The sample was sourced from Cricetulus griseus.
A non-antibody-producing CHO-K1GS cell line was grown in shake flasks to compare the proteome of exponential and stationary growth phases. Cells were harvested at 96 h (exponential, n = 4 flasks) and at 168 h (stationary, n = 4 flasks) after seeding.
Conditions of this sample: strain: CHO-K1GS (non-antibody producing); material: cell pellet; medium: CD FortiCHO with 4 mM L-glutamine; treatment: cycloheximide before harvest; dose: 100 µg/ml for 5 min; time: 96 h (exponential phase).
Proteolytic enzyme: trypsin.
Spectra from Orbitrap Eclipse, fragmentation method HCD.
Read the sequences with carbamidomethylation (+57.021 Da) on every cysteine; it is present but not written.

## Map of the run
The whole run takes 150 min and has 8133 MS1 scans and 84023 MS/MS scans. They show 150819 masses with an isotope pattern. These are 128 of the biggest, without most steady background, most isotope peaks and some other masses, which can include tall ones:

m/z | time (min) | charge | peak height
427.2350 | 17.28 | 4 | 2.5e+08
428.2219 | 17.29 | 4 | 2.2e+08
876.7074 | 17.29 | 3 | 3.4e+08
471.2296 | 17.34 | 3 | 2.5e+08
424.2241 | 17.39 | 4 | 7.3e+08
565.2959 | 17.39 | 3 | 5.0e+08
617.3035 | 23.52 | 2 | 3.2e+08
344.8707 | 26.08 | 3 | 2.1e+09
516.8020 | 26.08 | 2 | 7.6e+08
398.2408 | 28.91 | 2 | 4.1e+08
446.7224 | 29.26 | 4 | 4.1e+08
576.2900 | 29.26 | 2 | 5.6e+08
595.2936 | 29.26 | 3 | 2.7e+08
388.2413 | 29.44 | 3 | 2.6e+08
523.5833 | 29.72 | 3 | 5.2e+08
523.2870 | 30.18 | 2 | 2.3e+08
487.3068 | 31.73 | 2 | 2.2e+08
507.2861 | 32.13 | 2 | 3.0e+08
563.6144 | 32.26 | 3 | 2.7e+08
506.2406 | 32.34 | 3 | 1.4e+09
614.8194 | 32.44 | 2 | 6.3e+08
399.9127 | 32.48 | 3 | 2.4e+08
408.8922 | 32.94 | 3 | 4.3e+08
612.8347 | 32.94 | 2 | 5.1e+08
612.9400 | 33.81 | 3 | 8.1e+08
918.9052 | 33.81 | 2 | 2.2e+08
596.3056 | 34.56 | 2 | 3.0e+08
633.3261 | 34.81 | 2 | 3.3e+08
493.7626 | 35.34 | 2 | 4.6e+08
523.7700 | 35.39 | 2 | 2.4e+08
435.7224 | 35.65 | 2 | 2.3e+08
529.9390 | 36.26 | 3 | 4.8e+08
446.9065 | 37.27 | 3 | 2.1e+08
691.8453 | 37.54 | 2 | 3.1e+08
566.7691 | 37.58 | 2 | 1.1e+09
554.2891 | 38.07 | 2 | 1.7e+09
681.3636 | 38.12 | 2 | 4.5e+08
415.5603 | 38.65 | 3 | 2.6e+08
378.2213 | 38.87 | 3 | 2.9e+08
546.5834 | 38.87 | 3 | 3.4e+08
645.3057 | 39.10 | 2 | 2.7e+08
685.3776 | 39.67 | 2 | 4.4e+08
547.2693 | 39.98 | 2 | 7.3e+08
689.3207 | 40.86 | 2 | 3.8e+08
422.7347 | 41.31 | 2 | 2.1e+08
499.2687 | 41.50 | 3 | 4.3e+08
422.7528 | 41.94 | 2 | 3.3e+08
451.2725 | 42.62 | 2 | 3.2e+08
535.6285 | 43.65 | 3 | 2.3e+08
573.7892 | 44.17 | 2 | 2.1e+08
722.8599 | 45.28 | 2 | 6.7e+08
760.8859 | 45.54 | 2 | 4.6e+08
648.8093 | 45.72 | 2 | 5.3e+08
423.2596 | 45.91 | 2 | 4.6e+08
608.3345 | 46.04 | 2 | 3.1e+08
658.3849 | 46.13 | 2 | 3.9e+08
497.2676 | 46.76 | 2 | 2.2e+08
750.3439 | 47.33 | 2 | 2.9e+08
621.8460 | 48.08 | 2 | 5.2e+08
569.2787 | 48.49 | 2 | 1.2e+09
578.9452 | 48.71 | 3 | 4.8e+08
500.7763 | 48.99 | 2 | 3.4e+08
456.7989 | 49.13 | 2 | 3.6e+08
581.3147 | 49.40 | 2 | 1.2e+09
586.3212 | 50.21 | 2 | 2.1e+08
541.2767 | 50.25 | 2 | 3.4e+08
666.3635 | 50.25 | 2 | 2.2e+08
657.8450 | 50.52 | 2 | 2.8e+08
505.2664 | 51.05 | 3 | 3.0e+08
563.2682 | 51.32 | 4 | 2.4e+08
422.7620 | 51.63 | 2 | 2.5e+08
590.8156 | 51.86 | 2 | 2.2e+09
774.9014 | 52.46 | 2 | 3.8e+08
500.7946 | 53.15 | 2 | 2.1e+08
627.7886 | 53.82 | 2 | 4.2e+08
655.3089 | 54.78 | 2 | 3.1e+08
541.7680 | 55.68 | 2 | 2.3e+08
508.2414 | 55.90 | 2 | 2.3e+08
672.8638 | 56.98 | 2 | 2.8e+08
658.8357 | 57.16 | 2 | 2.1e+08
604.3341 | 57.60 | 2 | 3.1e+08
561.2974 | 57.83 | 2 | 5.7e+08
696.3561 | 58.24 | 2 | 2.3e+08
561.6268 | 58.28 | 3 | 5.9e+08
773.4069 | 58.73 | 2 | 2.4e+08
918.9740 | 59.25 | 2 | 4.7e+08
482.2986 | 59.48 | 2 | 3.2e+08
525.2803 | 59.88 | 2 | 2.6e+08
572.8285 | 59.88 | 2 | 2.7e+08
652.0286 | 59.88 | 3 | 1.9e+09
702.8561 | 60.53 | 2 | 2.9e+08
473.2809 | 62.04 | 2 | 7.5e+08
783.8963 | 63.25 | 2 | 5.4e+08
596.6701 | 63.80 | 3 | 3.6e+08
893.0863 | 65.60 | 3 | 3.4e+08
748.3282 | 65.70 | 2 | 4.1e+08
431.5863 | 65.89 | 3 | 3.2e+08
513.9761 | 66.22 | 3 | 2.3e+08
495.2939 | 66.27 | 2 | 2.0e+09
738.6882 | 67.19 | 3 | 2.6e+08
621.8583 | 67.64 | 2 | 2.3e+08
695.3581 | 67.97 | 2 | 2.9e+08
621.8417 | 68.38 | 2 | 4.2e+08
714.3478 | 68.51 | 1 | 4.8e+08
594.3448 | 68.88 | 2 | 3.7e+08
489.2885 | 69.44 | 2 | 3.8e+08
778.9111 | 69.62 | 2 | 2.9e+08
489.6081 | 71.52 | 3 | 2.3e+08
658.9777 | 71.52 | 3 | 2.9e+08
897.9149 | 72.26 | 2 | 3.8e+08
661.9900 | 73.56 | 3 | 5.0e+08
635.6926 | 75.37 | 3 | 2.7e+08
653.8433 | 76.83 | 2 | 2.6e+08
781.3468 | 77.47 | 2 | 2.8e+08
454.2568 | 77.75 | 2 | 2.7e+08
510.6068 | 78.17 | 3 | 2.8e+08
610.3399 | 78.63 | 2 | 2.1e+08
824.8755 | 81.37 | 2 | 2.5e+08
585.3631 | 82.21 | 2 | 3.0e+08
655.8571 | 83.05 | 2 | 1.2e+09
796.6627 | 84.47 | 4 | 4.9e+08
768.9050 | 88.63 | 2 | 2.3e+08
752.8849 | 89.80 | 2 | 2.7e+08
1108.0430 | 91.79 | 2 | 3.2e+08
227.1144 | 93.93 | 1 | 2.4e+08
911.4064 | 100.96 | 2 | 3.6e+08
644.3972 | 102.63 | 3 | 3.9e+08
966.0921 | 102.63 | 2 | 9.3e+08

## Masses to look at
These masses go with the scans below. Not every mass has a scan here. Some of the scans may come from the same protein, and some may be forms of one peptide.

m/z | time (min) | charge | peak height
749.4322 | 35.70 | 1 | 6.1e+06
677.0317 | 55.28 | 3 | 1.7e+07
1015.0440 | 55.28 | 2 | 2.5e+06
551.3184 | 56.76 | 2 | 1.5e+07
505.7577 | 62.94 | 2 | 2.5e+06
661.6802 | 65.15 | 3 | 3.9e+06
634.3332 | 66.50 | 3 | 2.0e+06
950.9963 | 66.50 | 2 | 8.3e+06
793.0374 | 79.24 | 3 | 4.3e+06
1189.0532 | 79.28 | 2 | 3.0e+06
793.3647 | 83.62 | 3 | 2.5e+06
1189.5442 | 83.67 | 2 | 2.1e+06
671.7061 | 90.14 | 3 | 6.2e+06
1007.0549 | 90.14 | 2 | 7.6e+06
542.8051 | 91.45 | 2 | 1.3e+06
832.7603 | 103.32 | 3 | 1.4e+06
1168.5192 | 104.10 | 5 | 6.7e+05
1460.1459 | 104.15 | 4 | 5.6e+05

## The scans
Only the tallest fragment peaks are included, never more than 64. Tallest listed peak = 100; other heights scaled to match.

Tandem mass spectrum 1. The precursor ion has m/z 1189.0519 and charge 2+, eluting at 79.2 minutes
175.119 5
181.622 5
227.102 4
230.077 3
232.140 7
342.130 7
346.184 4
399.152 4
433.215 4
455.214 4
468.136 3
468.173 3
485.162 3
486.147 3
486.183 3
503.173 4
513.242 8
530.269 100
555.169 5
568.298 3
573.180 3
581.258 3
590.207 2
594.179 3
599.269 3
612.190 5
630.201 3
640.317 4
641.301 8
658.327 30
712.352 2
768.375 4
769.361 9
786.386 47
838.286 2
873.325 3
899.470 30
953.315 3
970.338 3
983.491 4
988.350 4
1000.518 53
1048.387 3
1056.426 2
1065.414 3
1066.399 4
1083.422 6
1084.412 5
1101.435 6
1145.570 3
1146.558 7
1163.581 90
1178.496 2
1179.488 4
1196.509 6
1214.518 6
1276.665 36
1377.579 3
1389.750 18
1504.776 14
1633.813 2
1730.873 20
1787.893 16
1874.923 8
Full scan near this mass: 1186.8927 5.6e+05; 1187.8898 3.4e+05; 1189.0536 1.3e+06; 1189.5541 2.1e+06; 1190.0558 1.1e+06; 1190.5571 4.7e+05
Fragment assignments:
ion	m/z
y1	175.119
internal-PE	227.102
internal-DN	230.077
y2	232.140
internal-PED	342.130
y3	346.184
internal-GPED	399.152
y4	433.215
internal-PEDL	455.214
b5-H2O	485.162
b5-NH3	486.147
b5	503.173
y5-NH3	513.242
y5	530.269
internal-PEDLI	568.298
b6-NH3	573.180
b6	590.207
b7-NH3	630.201
y6-H2O	640.317
y6-NH3	641.301
y6	658.327
y7-H2O	768.375
y7-NH3	769.361
y7	786.386
b9	873.325
y8	899.470
b10-H2O	970.338
y9-NH3	983.491
b10	988.350
y9	1000.518
b11-H2O	1083.422
b11-NH3	1084.412
b11	1101.435
y10-H2O	1145.570
y10-NH3	1146.558
y10	1163.581
b12-H2O	1196.509
b12	1214.518
y11	1276.665
b13	1377.579
y12	1389.750
y13	1504.776
y14	1633.813
y15	1730.873
y16	1787.893
y17	1874.923
Peptide candidates:
  GTDNDSGPEDLIYTIQQPSNGR | 99%
From: Chondroitin sulfate proteoglycan 4 (Cspg4, A0A9J7JMH9)

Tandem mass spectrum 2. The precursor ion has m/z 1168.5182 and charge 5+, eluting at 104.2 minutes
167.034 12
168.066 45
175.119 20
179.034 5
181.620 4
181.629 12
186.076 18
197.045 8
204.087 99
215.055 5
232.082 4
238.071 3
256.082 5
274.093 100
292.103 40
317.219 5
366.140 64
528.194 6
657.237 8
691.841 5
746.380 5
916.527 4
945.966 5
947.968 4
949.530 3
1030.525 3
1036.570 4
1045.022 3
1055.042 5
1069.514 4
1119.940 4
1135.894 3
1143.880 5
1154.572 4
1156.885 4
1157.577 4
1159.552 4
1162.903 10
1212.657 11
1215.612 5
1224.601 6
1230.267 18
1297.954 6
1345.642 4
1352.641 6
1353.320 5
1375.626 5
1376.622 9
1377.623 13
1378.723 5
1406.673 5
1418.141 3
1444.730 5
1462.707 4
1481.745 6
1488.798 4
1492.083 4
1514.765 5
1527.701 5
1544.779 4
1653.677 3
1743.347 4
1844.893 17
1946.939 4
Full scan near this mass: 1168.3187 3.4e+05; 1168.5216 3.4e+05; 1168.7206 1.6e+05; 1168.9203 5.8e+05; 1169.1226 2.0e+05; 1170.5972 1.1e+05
Fragment assignments:
ion	m/z
HexNAc-2H2O	168.066
HexNAc-H2O	186.076
HexNAc	204.087
HexHexNAc	366.140
Hex2HexNAc	528.194
b13²⁺	691.841
y6	746.380
y17²⁺	945.966
y9	1030.525
b10	1069.514
y11	1215.612
Y1³⁺	1230.267
Y2³⁺	1297.954
y25²⁺	1352.641
b14	1481.745
y14	1514.765
y29²⁺	1544.779
Y0²⁺	1743.347
Y1²⁺	1844.893
Peptide candidates:
  LFHAQQGSAEEALVNFTQAEVNAGNILYEHGK plus an N-glycan near 2353 Da; its composition is open | 90%
From: Chondroitin sulfate proteoglycan 4 (Cspg4, A0A9J7JMH9)

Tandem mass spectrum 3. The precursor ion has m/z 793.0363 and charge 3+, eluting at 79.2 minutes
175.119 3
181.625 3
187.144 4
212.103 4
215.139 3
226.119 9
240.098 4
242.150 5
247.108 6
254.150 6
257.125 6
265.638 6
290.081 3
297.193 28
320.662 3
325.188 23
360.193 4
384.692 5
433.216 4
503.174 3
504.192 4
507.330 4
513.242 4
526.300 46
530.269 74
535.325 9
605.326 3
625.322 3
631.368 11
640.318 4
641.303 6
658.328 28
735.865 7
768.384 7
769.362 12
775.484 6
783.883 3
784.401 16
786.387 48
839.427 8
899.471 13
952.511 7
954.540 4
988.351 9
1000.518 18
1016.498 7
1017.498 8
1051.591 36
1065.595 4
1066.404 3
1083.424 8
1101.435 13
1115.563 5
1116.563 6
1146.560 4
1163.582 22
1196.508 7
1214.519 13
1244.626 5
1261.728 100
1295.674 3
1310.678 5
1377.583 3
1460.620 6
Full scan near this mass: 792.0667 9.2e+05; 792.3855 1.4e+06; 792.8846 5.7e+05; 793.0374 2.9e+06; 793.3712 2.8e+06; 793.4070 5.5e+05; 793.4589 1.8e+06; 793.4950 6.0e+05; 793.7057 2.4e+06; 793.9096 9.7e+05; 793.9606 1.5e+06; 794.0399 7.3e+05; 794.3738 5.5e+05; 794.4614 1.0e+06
The same neutral mass as scan 1, in a different charge state and at about the same time. The peaks in common include that scan's y1, y4, y5, y6, y7, y8, y9 and y10.
Fragment assignments:
ion	m/z
y1	175.119
internal-TI-CO	187.144
internal-TI	215.139
internal-IQ	242.150
y5-NH3²⁺	257.125
y5²⁺	265.638
y6-H2O²⁺	320.662
y7-H2O²⁺	384.692
y4	433.216
b5	503.174
y5-NH3	513.242
y5	530.269
y6-H2O	640.318
y6-NH3	641.303
y6	658.328
y7-NH3	769.362
y7	786.387
y8	899.471
b10	988.351
y9	1000.518
b11-H2O	1083.424
b11	1101.435
y10-NH3	1146.560
y10	1163.582
b12-H2O	1196.508
b12	1214.519
b13	1377.583
b14-H2O	1460.620
Peptide candidates:
  GTDNDSGPEDLIYTIQQPSNGR | 99%
From: Chondroitin sulfate proteoglycan 4 (Cspg4, A0A9J7JMH9)
Probably co-isolated: APGVPLPPEIQLAQR (2+), giving b3 226.119, b4 325.188, b6 535.325, y8 954.540, y9 1051.591, y11 1261.728

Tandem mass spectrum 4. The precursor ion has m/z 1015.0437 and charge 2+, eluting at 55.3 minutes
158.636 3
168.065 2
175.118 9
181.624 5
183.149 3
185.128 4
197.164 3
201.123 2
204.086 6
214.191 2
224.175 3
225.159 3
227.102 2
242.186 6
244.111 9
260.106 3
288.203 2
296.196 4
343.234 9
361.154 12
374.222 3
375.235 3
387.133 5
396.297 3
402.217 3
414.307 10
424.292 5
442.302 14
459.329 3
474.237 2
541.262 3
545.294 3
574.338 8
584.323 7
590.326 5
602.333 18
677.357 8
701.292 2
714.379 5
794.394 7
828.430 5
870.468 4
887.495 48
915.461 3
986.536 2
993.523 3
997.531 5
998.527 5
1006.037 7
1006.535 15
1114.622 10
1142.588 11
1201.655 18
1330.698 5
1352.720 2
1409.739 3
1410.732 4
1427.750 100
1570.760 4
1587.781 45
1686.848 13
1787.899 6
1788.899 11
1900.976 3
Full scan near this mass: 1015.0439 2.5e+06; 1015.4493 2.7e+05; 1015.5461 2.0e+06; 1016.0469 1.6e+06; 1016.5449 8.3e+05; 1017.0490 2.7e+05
Fragment assignments:
ion	m/z
y1	175.118
internal-TV	201.123
a2	214.191
b2-H2O	224.175
b2-NH3	225.159
internal-PE	227.102
b2	242.186
internal-VC	260.106
y2	288.203
b3	343.234
internal-TVC	361.154
y3	375.235
internal-CPE	387.133
a4	414.307
b4-H2O	424.292
b4	442.302
internal-LTVC	474.237
internal-PESVQ	541.262
a5	574.338
b5-H2O	584.323
y5	590.326
b5	602.333
y6	677.357
y13²⁺	714.379
y14²⁺	794.394
b7	828.430
y8-NH3	870.468
y8	887.495
b8	915.461
y9-NH3	998.527
p-H2O²⁺	1006.037
p-NH3²⁺	1006.535
y10	1114.622
b10	1142.588
y11	1201.655
y12	1330.698
b12	1352.720
y13-H2O	1409.739
y13-NH3	1410.732
y13	1427.750
y14-NH3	1570.760
y14	1587.781
y15	1686.848
y16	1787.899
y16 M+1	1788.899
y17	1900.976
Peptide candidates:
  KLTVCPESVQPLSSQSLR | 99%
From: Chondroitin sulfate proteoglycan 4 (Cspg4, A0A9J7JMH9)

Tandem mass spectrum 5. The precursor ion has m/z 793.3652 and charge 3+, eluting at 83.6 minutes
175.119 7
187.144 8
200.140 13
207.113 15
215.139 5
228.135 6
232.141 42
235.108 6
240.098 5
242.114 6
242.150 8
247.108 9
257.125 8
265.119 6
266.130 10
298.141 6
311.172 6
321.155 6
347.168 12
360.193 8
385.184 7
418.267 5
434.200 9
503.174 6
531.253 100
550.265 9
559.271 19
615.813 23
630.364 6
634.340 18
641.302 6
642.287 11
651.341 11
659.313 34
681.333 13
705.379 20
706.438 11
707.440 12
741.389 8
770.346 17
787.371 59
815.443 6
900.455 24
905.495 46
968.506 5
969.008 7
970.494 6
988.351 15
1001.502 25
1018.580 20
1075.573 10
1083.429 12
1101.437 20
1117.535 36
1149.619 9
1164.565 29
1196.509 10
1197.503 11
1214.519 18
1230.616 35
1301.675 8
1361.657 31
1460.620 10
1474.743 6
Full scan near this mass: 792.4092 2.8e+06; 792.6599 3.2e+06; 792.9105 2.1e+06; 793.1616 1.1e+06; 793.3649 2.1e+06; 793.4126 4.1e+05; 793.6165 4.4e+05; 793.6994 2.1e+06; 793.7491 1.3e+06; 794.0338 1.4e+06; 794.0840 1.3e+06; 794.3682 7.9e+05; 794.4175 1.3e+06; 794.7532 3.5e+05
Relative to scan 1, this peptide measures about 0.98 Da heavier. The peaks in common include scan 1's b5, b10, b11, b12, y1 and y2. Moved by the same mass: scan 1's y3 to 347.168, y4 to 434.200, y5 to 531.253, y6 to 659.313, y7 to 787.371.
Fragment assignments:
ion	m/z
y1	175.119
internal-TI-CO	187.144
internal-TI	215.139
y2	232.141
internal-SGP	242.114
internal-IQ	242.150
internal-YT-H2O	247.108
y5-H2O²⁺	257.125
internal-YT	265.119
y5²⁺	266.130
y6-H2O²⁺	321.155
y3	347.168
y7-H2O²⁺	385.184
y4	434.200
b5	503.174
y5	531.253
y6-H2O	641.302
y6-NH3	642.287
y6	659.313
y7-NH3	770.346
y7	787.371
y8	900.455
b10	988.351
y9	1001.502
b11-H2O	1083.429
b11	1101.437
y10	1164.565
b12-H2O	1196.509
b12-NH3	1197.503
b12	1214.519
b14-H2O	1460.620
Peptide candidates:
  GTDNDSGPEDLIYTIQQPSN(deam)GR | 99%
From: Chondroitin sulfate proteoglycan 4 (Cspg4, A0A9J7JMH9)

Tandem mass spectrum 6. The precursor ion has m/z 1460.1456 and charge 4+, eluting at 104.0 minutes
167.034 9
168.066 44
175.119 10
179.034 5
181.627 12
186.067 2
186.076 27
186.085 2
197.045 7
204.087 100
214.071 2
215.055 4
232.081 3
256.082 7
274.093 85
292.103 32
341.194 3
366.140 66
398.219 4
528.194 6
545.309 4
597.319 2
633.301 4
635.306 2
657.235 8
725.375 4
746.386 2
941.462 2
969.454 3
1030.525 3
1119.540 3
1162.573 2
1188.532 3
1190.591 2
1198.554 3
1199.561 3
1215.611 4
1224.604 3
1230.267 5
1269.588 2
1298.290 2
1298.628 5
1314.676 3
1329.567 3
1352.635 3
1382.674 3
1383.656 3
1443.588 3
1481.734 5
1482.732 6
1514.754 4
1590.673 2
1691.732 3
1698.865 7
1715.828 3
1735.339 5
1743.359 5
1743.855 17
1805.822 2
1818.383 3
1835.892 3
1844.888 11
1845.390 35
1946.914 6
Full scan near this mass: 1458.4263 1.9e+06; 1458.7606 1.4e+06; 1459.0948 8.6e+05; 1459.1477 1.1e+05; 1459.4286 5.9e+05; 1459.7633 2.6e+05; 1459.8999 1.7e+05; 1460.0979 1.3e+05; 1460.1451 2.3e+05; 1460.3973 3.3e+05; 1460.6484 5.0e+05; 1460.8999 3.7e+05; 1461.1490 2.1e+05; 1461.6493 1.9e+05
Fragment assignments:
ion	m/z
HexNAc-2H2O	168.066
HexNAc-H2O	186.076
HexNAc	204.087
NeuAc-H2O	274.093
NeuAc	292.103
y3	341.194
HexHexNAc	366.140
b3	398.219
Hex2HexNAc	528.194
b5	597.319
y5	633.301
b12²⁺	635.306
HexHexNAcNeuAc	657.235
b6	725.375
y6	746.386
y9	1030.525
Y0³⁺	1162.573
b11	1198.554
b11 M+1	1199.561
y11	1215.611
Y1³⁺	1230.267
b12	1269.588
y12	1314.676
b13	1382.674
b14	1481.734
b14 M+1	1482.732
y14	1514.754
Y0²⁺	1743.359
y16	1743.855
Y1²⁺	1844.888
Y1²⁺ M+1	1845.390
Peptide candidates:
  LFHAQQGSAEEALVNFTQAEVNAGNILYEHGK carrying about 2352 Da of N-glycan of unsettled composition | 90%
From: Chondroitin sulfate proteoglycan 4 (Cspg4, A0A9J7JMH9)

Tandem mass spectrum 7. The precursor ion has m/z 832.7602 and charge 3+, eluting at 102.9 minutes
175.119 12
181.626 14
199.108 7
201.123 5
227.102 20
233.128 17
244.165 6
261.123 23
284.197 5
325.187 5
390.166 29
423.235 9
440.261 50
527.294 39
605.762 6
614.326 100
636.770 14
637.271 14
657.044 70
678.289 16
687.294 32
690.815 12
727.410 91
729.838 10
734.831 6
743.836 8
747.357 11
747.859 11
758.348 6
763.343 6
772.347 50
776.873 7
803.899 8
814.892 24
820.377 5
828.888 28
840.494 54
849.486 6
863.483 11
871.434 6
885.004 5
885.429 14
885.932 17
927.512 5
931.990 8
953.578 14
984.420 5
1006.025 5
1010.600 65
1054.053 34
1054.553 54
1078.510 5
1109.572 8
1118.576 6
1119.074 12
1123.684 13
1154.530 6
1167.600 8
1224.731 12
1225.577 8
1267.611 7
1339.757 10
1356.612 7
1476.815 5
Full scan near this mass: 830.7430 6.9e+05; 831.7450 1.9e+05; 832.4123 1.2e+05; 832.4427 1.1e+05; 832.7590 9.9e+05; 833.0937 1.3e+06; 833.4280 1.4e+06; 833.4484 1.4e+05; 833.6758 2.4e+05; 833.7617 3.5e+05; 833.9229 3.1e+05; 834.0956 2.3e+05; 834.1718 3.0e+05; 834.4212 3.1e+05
Fragment assignments:
ion	m/z
y1	175.119
internal-PE-CO	199.108
internal-LS	201.123
internal-PE	227.102
a2	233.128
b2	261.123
internal-IGL	284.197
b3	390.166
y4-NH3	423.235
y4	440.261
y5	527.294
y6	614.326
b10²⁺	636.770
b10²⁺ M+1	637.271
b11-H2O²⁺	678.289
b11²⁺	687.294
y7	727.410
b12-H2O²⁺	734.831
b12²⁺	743.836
b13-H2O²⁺	763.343
b13²⁺	772.347
b14²⁺	828.888
y8	840.494
b15²⁺	885.429
b15²⁺ M+1	885.932
y17²⁺	931.990
y9	953.578
y10	1010.600
y19²⁺	1054.053
y19²⁺ M+1	1054.553
y20-H2O²⁺	1109.572
y20²⁺	1118.576
y20²⁺ M+1	1119.074
y11	1123.684
y12	1224.731
y13	1339.757
y14	1476.815
Peptide candidates:
  YPEPFWEAHDTIGLLLSSPPAR | 99%
From: Chondroitin sulfate proteoglycan 4 (Cspg4, A0A9J7JMH9)

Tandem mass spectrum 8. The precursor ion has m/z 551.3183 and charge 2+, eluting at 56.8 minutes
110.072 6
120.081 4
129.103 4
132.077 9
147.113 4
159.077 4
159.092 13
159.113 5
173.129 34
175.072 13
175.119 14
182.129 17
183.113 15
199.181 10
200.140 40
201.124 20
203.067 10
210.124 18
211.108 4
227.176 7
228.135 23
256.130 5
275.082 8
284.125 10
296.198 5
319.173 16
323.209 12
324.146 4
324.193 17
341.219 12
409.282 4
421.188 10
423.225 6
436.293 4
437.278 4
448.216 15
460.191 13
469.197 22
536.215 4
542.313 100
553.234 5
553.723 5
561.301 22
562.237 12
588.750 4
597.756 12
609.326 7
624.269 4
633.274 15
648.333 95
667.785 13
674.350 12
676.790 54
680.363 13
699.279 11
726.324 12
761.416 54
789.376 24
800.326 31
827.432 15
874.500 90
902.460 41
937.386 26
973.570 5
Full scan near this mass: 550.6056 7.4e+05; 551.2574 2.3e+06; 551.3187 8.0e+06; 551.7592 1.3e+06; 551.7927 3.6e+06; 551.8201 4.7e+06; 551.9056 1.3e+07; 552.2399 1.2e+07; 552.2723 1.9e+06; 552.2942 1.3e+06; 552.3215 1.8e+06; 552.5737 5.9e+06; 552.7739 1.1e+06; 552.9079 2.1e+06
Fragment assignments:
ion	m/z
internal-LS-CO	173.129
y1	175.119
internal-LS-H2O	183.113
internal-LL-CO	199.181
a2	200.140
internal-LS	201.124
b2-H2O	210.124
b2-NH3	211.108
internal-LL	227.176
b2	228.135
y3	319.173
b3-H2O	323.209
b3-NH3	324.193
b3	341.219
b4-H2O	436.293
b4-NH3	437.278
y4	448.216
p-H2O²⁺	542.313
y5	561.301
y6	648.333
y7	761.416
y8	874.500
y9	973.570
Peptide candidates:
  QVLLSLEGSR | 99%
From: Chondroitin sulfate proteoglycan 4 (Cspg4, A0A9J7JMH9)
Probably co-isolated: NCFASVFEK (2+), giving y1 147.113, b2 275.082, y3 423.225, y5 609.326, y6 680.363, y7 827.432

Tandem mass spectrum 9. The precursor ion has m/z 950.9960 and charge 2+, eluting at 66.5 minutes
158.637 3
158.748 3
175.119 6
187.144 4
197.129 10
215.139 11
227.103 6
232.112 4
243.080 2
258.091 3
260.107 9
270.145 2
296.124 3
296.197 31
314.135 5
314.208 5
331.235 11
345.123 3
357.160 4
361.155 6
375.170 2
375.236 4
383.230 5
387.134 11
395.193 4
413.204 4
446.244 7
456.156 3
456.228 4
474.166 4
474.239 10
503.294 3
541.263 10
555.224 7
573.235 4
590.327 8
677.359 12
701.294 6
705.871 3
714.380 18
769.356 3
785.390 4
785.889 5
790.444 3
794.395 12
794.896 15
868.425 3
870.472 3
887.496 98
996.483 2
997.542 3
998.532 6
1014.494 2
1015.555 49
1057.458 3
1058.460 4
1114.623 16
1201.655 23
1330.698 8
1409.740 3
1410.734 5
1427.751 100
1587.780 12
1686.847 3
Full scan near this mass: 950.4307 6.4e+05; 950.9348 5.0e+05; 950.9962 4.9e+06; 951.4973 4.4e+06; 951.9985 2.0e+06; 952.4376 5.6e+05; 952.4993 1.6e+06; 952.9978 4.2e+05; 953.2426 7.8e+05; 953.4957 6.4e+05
Relative to scan 4, the neutral mass is about 128.10 Da lighter. Recurring here: scan 4's y10, y11, y12, y13, y13²⁺, y14, y14²⁺ and y15. Moved by the same mass: scan 4's b3 to 215.139 (b2 here), b4 to 314.208 (b3 here), b5 to 474.239 (b4 here), b10 to 1014.494 (b9 here).
Fragment assignments:
ion	m/z
y1	175.119
a2	187.144
b2-H2O	197.129
b2	215.139
internal-PE	227.103
internal-VC-CO	232.112
internal-CP	258.091
internal-VC	260.107
internal-PES-H2O	296.124
b3-H2O	296.197
internal-PES	314.135
b3	314.208
internal-VCP	357.160
internal-TVC	361.155
y3	375.236
internal-CPE	387.134
internal-PESV	413.204
a4	446.244
b4-H2O	456.228
internal-CPES	474.166
b4	474.239
y4	503.294
internal-PESVQ	541.263
y5	590.327
y6	677.359
y13-NH3²⁺	705.871
y13²⁺	714.380
b7-H2O	769.356
y14-H2O²⁺	785.390
y14-NH3²⁺	785.889
y7	790.444
y14²⁺	794.395
y14²⁺ M+1	794.896
b8-H2O	868.425
y8-NH3	870.472
y8	887.496
b9-H2O	996.483
y9-H2O	997.542
y9-NH3	998.532
b9	1014.494
y9	1015.555
y10	1114.623
y11	1201.655
y12	1330.698
y13-H2O	1409.740
y13-NH3	1410.734
y13	1427.751
y14	1587.780
y15	1686.847
Peptide candidates:
  LTVCPESVQPLSSQSLR | 99%
From: Chondroitin sulfate proteoglycan 4 (Cspg4, A0A9J7JMH9)

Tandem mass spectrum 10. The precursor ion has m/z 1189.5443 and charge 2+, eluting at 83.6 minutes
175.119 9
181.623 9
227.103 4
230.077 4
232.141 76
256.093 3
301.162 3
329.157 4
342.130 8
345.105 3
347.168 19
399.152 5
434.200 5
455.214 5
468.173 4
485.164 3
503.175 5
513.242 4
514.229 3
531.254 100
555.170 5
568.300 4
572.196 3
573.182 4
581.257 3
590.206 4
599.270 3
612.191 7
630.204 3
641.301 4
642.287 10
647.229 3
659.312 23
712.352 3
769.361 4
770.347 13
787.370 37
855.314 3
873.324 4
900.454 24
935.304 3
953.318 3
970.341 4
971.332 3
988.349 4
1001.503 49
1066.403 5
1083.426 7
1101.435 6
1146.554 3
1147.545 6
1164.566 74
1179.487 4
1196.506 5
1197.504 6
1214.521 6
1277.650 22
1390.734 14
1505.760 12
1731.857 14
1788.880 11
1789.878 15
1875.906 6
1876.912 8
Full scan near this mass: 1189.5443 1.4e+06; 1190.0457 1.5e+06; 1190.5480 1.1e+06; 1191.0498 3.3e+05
Same neutral mass as scan 5, in a different charge state and at about the same time. The peaks in common include scan 5's y3, y4, y5, y6, y7, y8, y9 and y10.
Fragment assignments:
ion	m/z
y1	175.119
internal-PE	227.103
internal-DN	230.077
y2	232.141
b3-H2O	256.093
y3-H2O	329.157
internal-PED	342.130
internal-DND	345.105
y3	347.168
internal-GPED	399.152
y4	434.200
internal-PEDL	455.214
b5-H2O	485.164
b5	503.175
y5-H2O	513.242
y5-NH3	514.229
y5	531.254
internal-PEDLI	568.300
b6-H2O	572.196
b6-NH3	573.182
b6	590.206
b7-NH3	630.204
y6-H2O	641.301
y6-NH3	642.287
b7	647.229
y6	659.312
y7-H2O	769.361
y7-NH3	770.347
y7	787.370
b9-H2O	855.314
b9	873.324
y8	900.454
b10-H2O	970.341
b10-NH3	971.332
b10	988.349
y9	1001.503
b11-H2O	1083.426
b11	1101.435
y10-H2O	1146.554
y10-NH3	1147.545
y10	1164.566
b12-H2O	1196.506
b12-NH3	1197.504
b12	1214.521
y11	1277.650
y12	1390.734
y13	1505.760
y15	1731.857
y16	1788.880
y16 M+1	1789.878
y17	1875.906
y17 M+1	1876.912
Peptide candidates:
  GTDNDSGPEDLIYTIQQPSN(deam)GR | 99%
From: Chondroitin sulfate proteoglycan 4 (Cspg4, A0A9J7JMH9)

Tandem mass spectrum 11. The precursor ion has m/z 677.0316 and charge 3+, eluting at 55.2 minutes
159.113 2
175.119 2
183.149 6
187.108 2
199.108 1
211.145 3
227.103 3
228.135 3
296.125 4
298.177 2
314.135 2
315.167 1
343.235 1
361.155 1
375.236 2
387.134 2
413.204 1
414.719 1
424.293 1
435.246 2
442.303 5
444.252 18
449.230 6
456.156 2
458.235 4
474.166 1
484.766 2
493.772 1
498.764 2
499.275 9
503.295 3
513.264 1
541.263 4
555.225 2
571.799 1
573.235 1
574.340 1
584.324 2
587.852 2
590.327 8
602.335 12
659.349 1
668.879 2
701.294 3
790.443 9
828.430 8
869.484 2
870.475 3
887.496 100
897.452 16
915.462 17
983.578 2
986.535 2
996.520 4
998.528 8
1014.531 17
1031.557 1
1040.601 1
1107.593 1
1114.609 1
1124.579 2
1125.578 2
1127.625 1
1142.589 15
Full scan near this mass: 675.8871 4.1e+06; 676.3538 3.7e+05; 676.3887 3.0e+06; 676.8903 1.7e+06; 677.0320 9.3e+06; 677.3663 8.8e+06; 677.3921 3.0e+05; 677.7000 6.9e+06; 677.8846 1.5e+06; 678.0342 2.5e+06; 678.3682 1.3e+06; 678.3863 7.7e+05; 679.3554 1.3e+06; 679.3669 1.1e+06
The same neutral mass as scan 4, at another charge and at about the same time. Shared peaks include scan 4's b5, b7, b8, b10, y1, y3, y5 and y8.
Fragment assignments:
ion	m/z
internal-SV-CO	159.113
y1	175.119
internal-PL-CO	183.149
internal-SV	187.108
internal-PE-CO	199.108
internal-PL	211.145
internal-PE	227.103
internal-VQ	228.135
internal-PES-H2O	296.125
internal-PLS	298.177
internal-PES	314.135
internal-SVQ	315.167
b3	343.235
internal-TVC	361.155
y3	375.236
internal-CPE	387.134
internal-PESV	413.204
b7²⁺	414.719
b4-H2O	424.293
y8-H2O²⁺	435.246
b4	442.303
y8²⁺	444.252
b8-H2O²⁺	449.230
b8²⁺	458.235
internal-CPES	474.166
b9-H2O²⁺	498.764
y9-H2O²⁺	499.275
y4	503.295
internal-PESVQ	541.263
b10²⁺	571.799
a5	574.340
b5-H2O	584.324
y5	590.327
b5	602.335
y6-H2O	659.349
y7	790.443
b7	828.430
y8-H2O	869.484
y8-NH3	870.475
y8	887.496
b8-H2O	897.452
b8	915.462
a9	986.535
b9-H2O	996.520
y9-NH3	998.528
b9	1014.531
b10-H2O	1124.579
b10-H2O M+1	1125.578
b10	1142.589
Peptide candidates:
  KLTVCPESVQPLSSQSLR | 99%
From: Chondroitin sulfate proteoglycan 4 (Cspg4, A0A9J7JMH9)

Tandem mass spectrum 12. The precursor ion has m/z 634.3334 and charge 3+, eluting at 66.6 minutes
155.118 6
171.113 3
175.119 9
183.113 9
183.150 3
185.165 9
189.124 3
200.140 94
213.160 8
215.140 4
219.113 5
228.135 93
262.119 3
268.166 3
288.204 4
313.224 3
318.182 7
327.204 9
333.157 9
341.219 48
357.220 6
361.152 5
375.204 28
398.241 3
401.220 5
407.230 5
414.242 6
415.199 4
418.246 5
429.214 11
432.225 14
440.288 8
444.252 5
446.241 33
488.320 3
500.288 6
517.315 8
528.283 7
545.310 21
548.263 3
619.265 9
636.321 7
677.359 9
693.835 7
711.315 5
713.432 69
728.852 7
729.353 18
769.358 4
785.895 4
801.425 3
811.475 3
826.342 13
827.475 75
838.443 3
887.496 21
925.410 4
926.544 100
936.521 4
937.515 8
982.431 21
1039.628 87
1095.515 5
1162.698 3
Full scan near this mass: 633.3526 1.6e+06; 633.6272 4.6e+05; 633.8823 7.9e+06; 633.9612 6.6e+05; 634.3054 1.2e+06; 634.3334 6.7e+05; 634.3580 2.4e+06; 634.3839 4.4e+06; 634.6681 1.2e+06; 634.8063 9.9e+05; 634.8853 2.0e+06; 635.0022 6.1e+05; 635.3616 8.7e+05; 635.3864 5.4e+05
The same neutral mass as scan 9, in a different charge state and at about the same time. Shared peaks include that scan's b2, y1, y6 and y8.
Fragment assignments:
ion	m/z
y1	175.119
b2	215.140
y2	288.204
y8²⁺	444.252
y6	677.359
b7-H2O	769.358
y8	887.496
Peptide candidates:
  LTVCPESVQPLSSQSLR | 90%
From: Chondroitin sulfate proteoglycan 4 (Cspg4, A0A9J7JMH9)
Probably co-isolated: NIIVNPQTVLR (2+), giving b2 228.135, b3 341.219, b4 440.288, y4 488.320, y6 713.432, y7 827.475, y8 926.544, y9 1039.628

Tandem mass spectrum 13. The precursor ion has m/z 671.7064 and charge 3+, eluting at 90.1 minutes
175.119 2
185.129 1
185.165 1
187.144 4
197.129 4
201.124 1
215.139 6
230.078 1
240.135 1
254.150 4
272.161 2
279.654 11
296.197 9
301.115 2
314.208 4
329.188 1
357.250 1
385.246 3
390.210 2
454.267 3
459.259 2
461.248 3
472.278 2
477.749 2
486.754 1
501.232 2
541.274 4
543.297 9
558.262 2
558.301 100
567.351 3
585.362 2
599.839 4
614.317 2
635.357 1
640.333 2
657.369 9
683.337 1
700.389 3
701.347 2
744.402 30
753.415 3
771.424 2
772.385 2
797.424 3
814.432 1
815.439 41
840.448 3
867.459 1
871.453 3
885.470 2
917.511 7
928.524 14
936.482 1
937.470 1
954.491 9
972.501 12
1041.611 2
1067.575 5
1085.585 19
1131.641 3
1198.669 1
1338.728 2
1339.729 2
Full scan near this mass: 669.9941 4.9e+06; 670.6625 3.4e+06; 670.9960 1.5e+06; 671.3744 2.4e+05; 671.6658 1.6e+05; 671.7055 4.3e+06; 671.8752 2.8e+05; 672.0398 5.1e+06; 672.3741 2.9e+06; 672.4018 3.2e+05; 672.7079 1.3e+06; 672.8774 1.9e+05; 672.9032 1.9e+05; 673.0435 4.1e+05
Fragment assignments:
ion	m/z
y1	175.119
internal-LA	185.129
a2	187.144
b2-H2O	197.129
internal-TV	201.124
b2	215.139
internal-TVA-H2O	254.150
internal-TVA	272.161
y5²⁺	279.654
b3-H2O	296.197
b3	314.208
y6²⁺	329.188
a4	357.250
b4	385.246
y3	390.210
b5-H2O	454.267
y4	461.248
b5	472.278
y5-NH3	541.274
y5	558.301
b6-H2O	567.351
b6	585.362
y6	657.369
b7	700.389
y7	744.402
b8-H2O	753.415
b8	771.424
y8-H2O	797.424
y8	815.439
b9-H2O	840.448
y9	928.524
b10-H2O	954.491
b10	972.501
y10	1041.611
b11-H2O	1067.575
b11	1085.585
b12	1198.669
b14-H2O	1338.728
b14-H2O M+1	1339.729
Peptide candidates:
  ITVASLDASNLLASVPASQR | 99%
From: Chondroitin sulfate proteoglycan 4 (Cspg4, A0A9J7JMH9)

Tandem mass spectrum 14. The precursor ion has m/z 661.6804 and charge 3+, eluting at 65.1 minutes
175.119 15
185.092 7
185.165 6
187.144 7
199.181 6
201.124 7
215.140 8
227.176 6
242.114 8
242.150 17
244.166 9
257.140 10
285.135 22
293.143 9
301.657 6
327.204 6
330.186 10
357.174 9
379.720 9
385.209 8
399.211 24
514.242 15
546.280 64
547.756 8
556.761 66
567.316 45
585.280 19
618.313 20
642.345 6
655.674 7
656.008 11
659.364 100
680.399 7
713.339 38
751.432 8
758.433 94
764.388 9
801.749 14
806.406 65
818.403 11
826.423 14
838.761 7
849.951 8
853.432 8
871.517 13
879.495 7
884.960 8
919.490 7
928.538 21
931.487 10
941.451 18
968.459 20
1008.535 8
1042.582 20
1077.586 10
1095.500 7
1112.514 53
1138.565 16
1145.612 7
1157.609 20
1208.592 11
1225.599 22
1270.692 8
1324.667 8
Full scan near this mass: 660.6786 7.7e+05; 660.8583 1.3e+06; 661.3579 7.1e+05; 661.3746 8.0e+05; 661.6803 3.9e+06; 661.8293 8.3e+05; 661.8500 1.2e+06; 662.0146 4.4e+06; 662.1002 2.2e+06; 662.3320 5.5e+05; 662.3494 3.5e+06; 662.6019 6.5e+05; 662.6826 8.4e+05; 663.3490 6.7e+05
Fragment assignments:
ion	m/z
y1	175.119
internal-QL	242.150
a2	257.140
b2	285.135
b5²⁺	293.143
y5²⁺	330.186
b6²⁺	357.174
y6²⁺	379.720
y3	399.211
b4	514.242
y4	546.280
b10-H2O²⁺	547.756
b10²⁺	556.761
b5	585.280
p-H2O³⁺	655.674
p-NH3³⁺	656.008
y5	659.364
b6	713.339
y6	758.433
b7	826.423
y15²⁺	849.951
y7	871.517
y8	928.538
b8	941.451
y9	1042.582
b10	1112.514
y10	1157.609
b11	1225.599
y11	1270.692
b12	1324.667
Peptide candidates:
  HFTQAQLDNGLVLFSHR | 99%
From: Chondroitin sulfate proteoglycan 4 (Cspg4, A0A9J7JMH9)

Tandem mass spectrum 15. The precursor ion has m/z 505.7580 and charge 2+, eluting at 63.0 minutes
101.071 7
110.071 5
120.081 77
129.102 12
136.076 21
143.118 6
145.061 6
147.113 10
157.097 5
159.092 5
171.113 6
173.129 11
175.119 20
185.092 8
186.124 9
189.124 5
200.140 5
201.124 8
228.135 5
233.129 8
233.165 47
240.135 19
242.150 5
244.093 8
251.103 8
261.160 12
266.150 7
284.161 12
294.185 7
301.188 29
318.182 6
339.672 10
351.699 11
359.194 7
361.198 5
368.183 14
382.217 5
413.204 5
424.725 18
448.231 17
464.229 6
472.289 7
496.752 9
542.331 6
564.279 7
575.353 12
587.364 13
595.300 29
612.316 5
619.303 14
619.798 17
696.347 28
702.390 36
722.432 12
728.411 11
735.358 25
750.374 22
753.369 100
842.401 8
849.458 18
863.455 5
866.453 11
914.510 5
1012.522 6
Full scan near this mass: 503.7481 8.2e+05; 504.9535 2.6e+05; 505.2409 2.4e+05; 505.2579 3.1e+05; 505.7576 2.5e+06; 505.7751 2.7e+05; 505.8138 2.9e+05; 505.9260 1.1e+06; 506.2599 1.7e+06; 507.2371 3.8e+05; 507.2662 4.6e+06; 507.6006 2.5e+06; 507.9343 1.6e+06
Fragment assignments:
ion	m/z
F immonium	120.081
internal-LG-CO	143.118
b2	145.061
W immonium	159.092
internal-LG	171.113
internal-SL-CO	173.129
y1	175.119
internal-SL	201.124
b3-H2O	240.135
y5-H2O²⁺	339.672
internal-SLGT	359.194
y2	361.198
y6-H2O²⁺	368.183
y7-H2O²⁺	424.725
y3	448.231
p-H2O²⁺	496.752
y4	595.300
y5	696.347
y6-H2O	735.358
y6	753.369
y7	866.453
Peptide candidates:
  GSLGTFSWR | 99%
From: Chondroitin sulfate proteoglycan 4 (Cspg4, A0A9J7JMH9)

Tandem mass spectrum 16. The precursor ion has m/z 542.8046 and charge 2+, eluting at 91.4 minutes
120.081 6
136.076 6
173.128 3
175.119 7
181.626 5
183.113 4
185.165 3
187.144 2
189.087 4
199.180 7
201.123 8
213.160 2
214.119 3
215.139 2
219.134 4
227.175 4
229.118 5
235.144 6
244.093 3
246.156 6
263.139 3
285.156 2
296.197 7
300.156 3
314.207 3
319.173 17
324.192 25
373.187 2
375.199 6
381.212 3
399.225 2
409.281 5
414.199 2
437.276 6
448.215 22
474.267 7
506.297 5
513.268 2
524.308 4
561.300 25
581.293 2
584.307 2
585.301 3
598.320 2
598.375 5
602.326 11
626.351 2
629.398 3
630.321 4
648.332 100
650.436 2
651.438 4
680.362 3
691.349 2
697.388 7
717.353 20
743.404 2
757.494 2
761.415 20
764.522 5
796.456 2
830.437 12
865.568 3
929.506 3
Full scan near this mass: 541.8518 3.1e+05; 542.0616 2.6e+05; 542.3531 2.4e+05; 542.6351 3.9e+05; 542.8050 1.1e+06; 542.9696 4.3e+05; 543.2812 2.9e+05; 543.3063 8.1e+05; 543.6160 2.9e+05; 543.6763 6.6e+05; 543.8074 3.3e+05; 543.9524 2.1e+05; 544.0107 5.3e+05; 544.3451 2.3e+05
Compared with scan 8, the neutral mass is about 17.03 Da lighter. The peaks in common include that scan's y1, y3, y4, y5, y6 and y7. Shifted by that mass: scan 8's b3 to 324.192.
Fragment assignments:
ion	m/z
internal-LS-CO	173.128
y1	175.119
a2	183.113
internal-VL-CO	185.165
internal-LL-CO	199.180
internal-LS	201.123
internal-VL	213.160
internal-LL	227.175
a3	296.197
internal-LEG	300.156
internal-LLS	314.207
y3	319.173
b3	324.192
y7²⁺	381.212
a4	409.281
b4	437.276
y4	448.215
b5-H2O	506.297
b5	524.308
y5	561.300
y6-H2O	630.321
y6	648.332
y7-H2O	743.404
y7	761.415
Peptide candidates:
  (pyro)-QVLLSLEGSR | 99%
From: Chondroitin sulfate proteoglycan 4 (Cspg4, A0A9J7JMH9)

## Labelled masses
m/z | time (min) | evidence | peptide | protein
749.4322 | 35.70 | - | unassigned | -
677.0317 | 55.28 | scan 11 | KLTVCPESVQPLSSQSLR | Cspg4
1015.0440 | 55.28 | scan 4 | KLTVCPESVQPLSSQSLR | Cspg4
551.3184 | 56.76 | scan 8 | QVLLSLEGSR | Cspg4
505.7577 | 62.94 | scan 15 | GSLGTFSWR | Cspg4
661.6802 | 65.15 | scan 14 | HFTQAQLDNGLVLFSHR | Cspg4
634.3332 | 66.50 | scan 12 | LTVCPESVQPLSSQSLR | Cspg4
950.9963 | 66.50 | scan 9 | LTVCPESVQPLSSQSLR | Cspg4
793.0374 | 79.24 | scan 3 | GTDNDSGPEDLIYTIQQPSNGR | Cspg4
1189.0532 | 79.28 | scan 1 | GTDNDSGPEDLIYTIQQPSNGR | Cspg4
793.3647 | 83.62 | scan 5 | GTDNDSGPEDLIYTIQQPSN(deam)GR | Cspg4
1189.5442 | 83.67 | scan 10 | GTDNDSGPEDLIYTIQQPSN(deam)GR | Cspg4
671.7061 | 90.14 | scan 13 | ITVASLDASNLLASVPASQR | Cspg4
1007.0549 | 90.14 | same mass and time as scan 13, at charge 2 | ITVASLDASNLLASVPASQR | Cspg4
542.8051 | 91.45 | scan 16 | (pyro)-QVLLSLEGSR | Cspg4
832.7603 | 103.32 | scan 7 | YPEPFWEAHDTIGLLLSSPPAR | Cspg4
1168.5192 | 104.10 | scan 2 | LFHAQQGSAEEALVNFTQAEVNAGNILYEHGK, glycosylated (about 2353 Da of glycan, composition uncertain) | Cspg4
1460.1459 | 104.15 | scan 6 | LFHAQQGSAEEALVNFTQAEVNAGNILYEHGK plus an N-glycan near 2352 Da; its composition is open | Cspg4

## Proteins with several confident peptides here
- Scans 1, 2, 3, 4, 5, 6, 7, 8, 9, 10, 11, 12, 13, 14, 15 and 16: 9 peptides of Chondroitin sulfate proteoglycan 4 (Cspg4, A0A9J7JMH9). These scans cover residues 1416-1424, 1500-1521, 1534-1550, 1580-1607, 1632-1685 and 1724-1743 of its 2323 residues.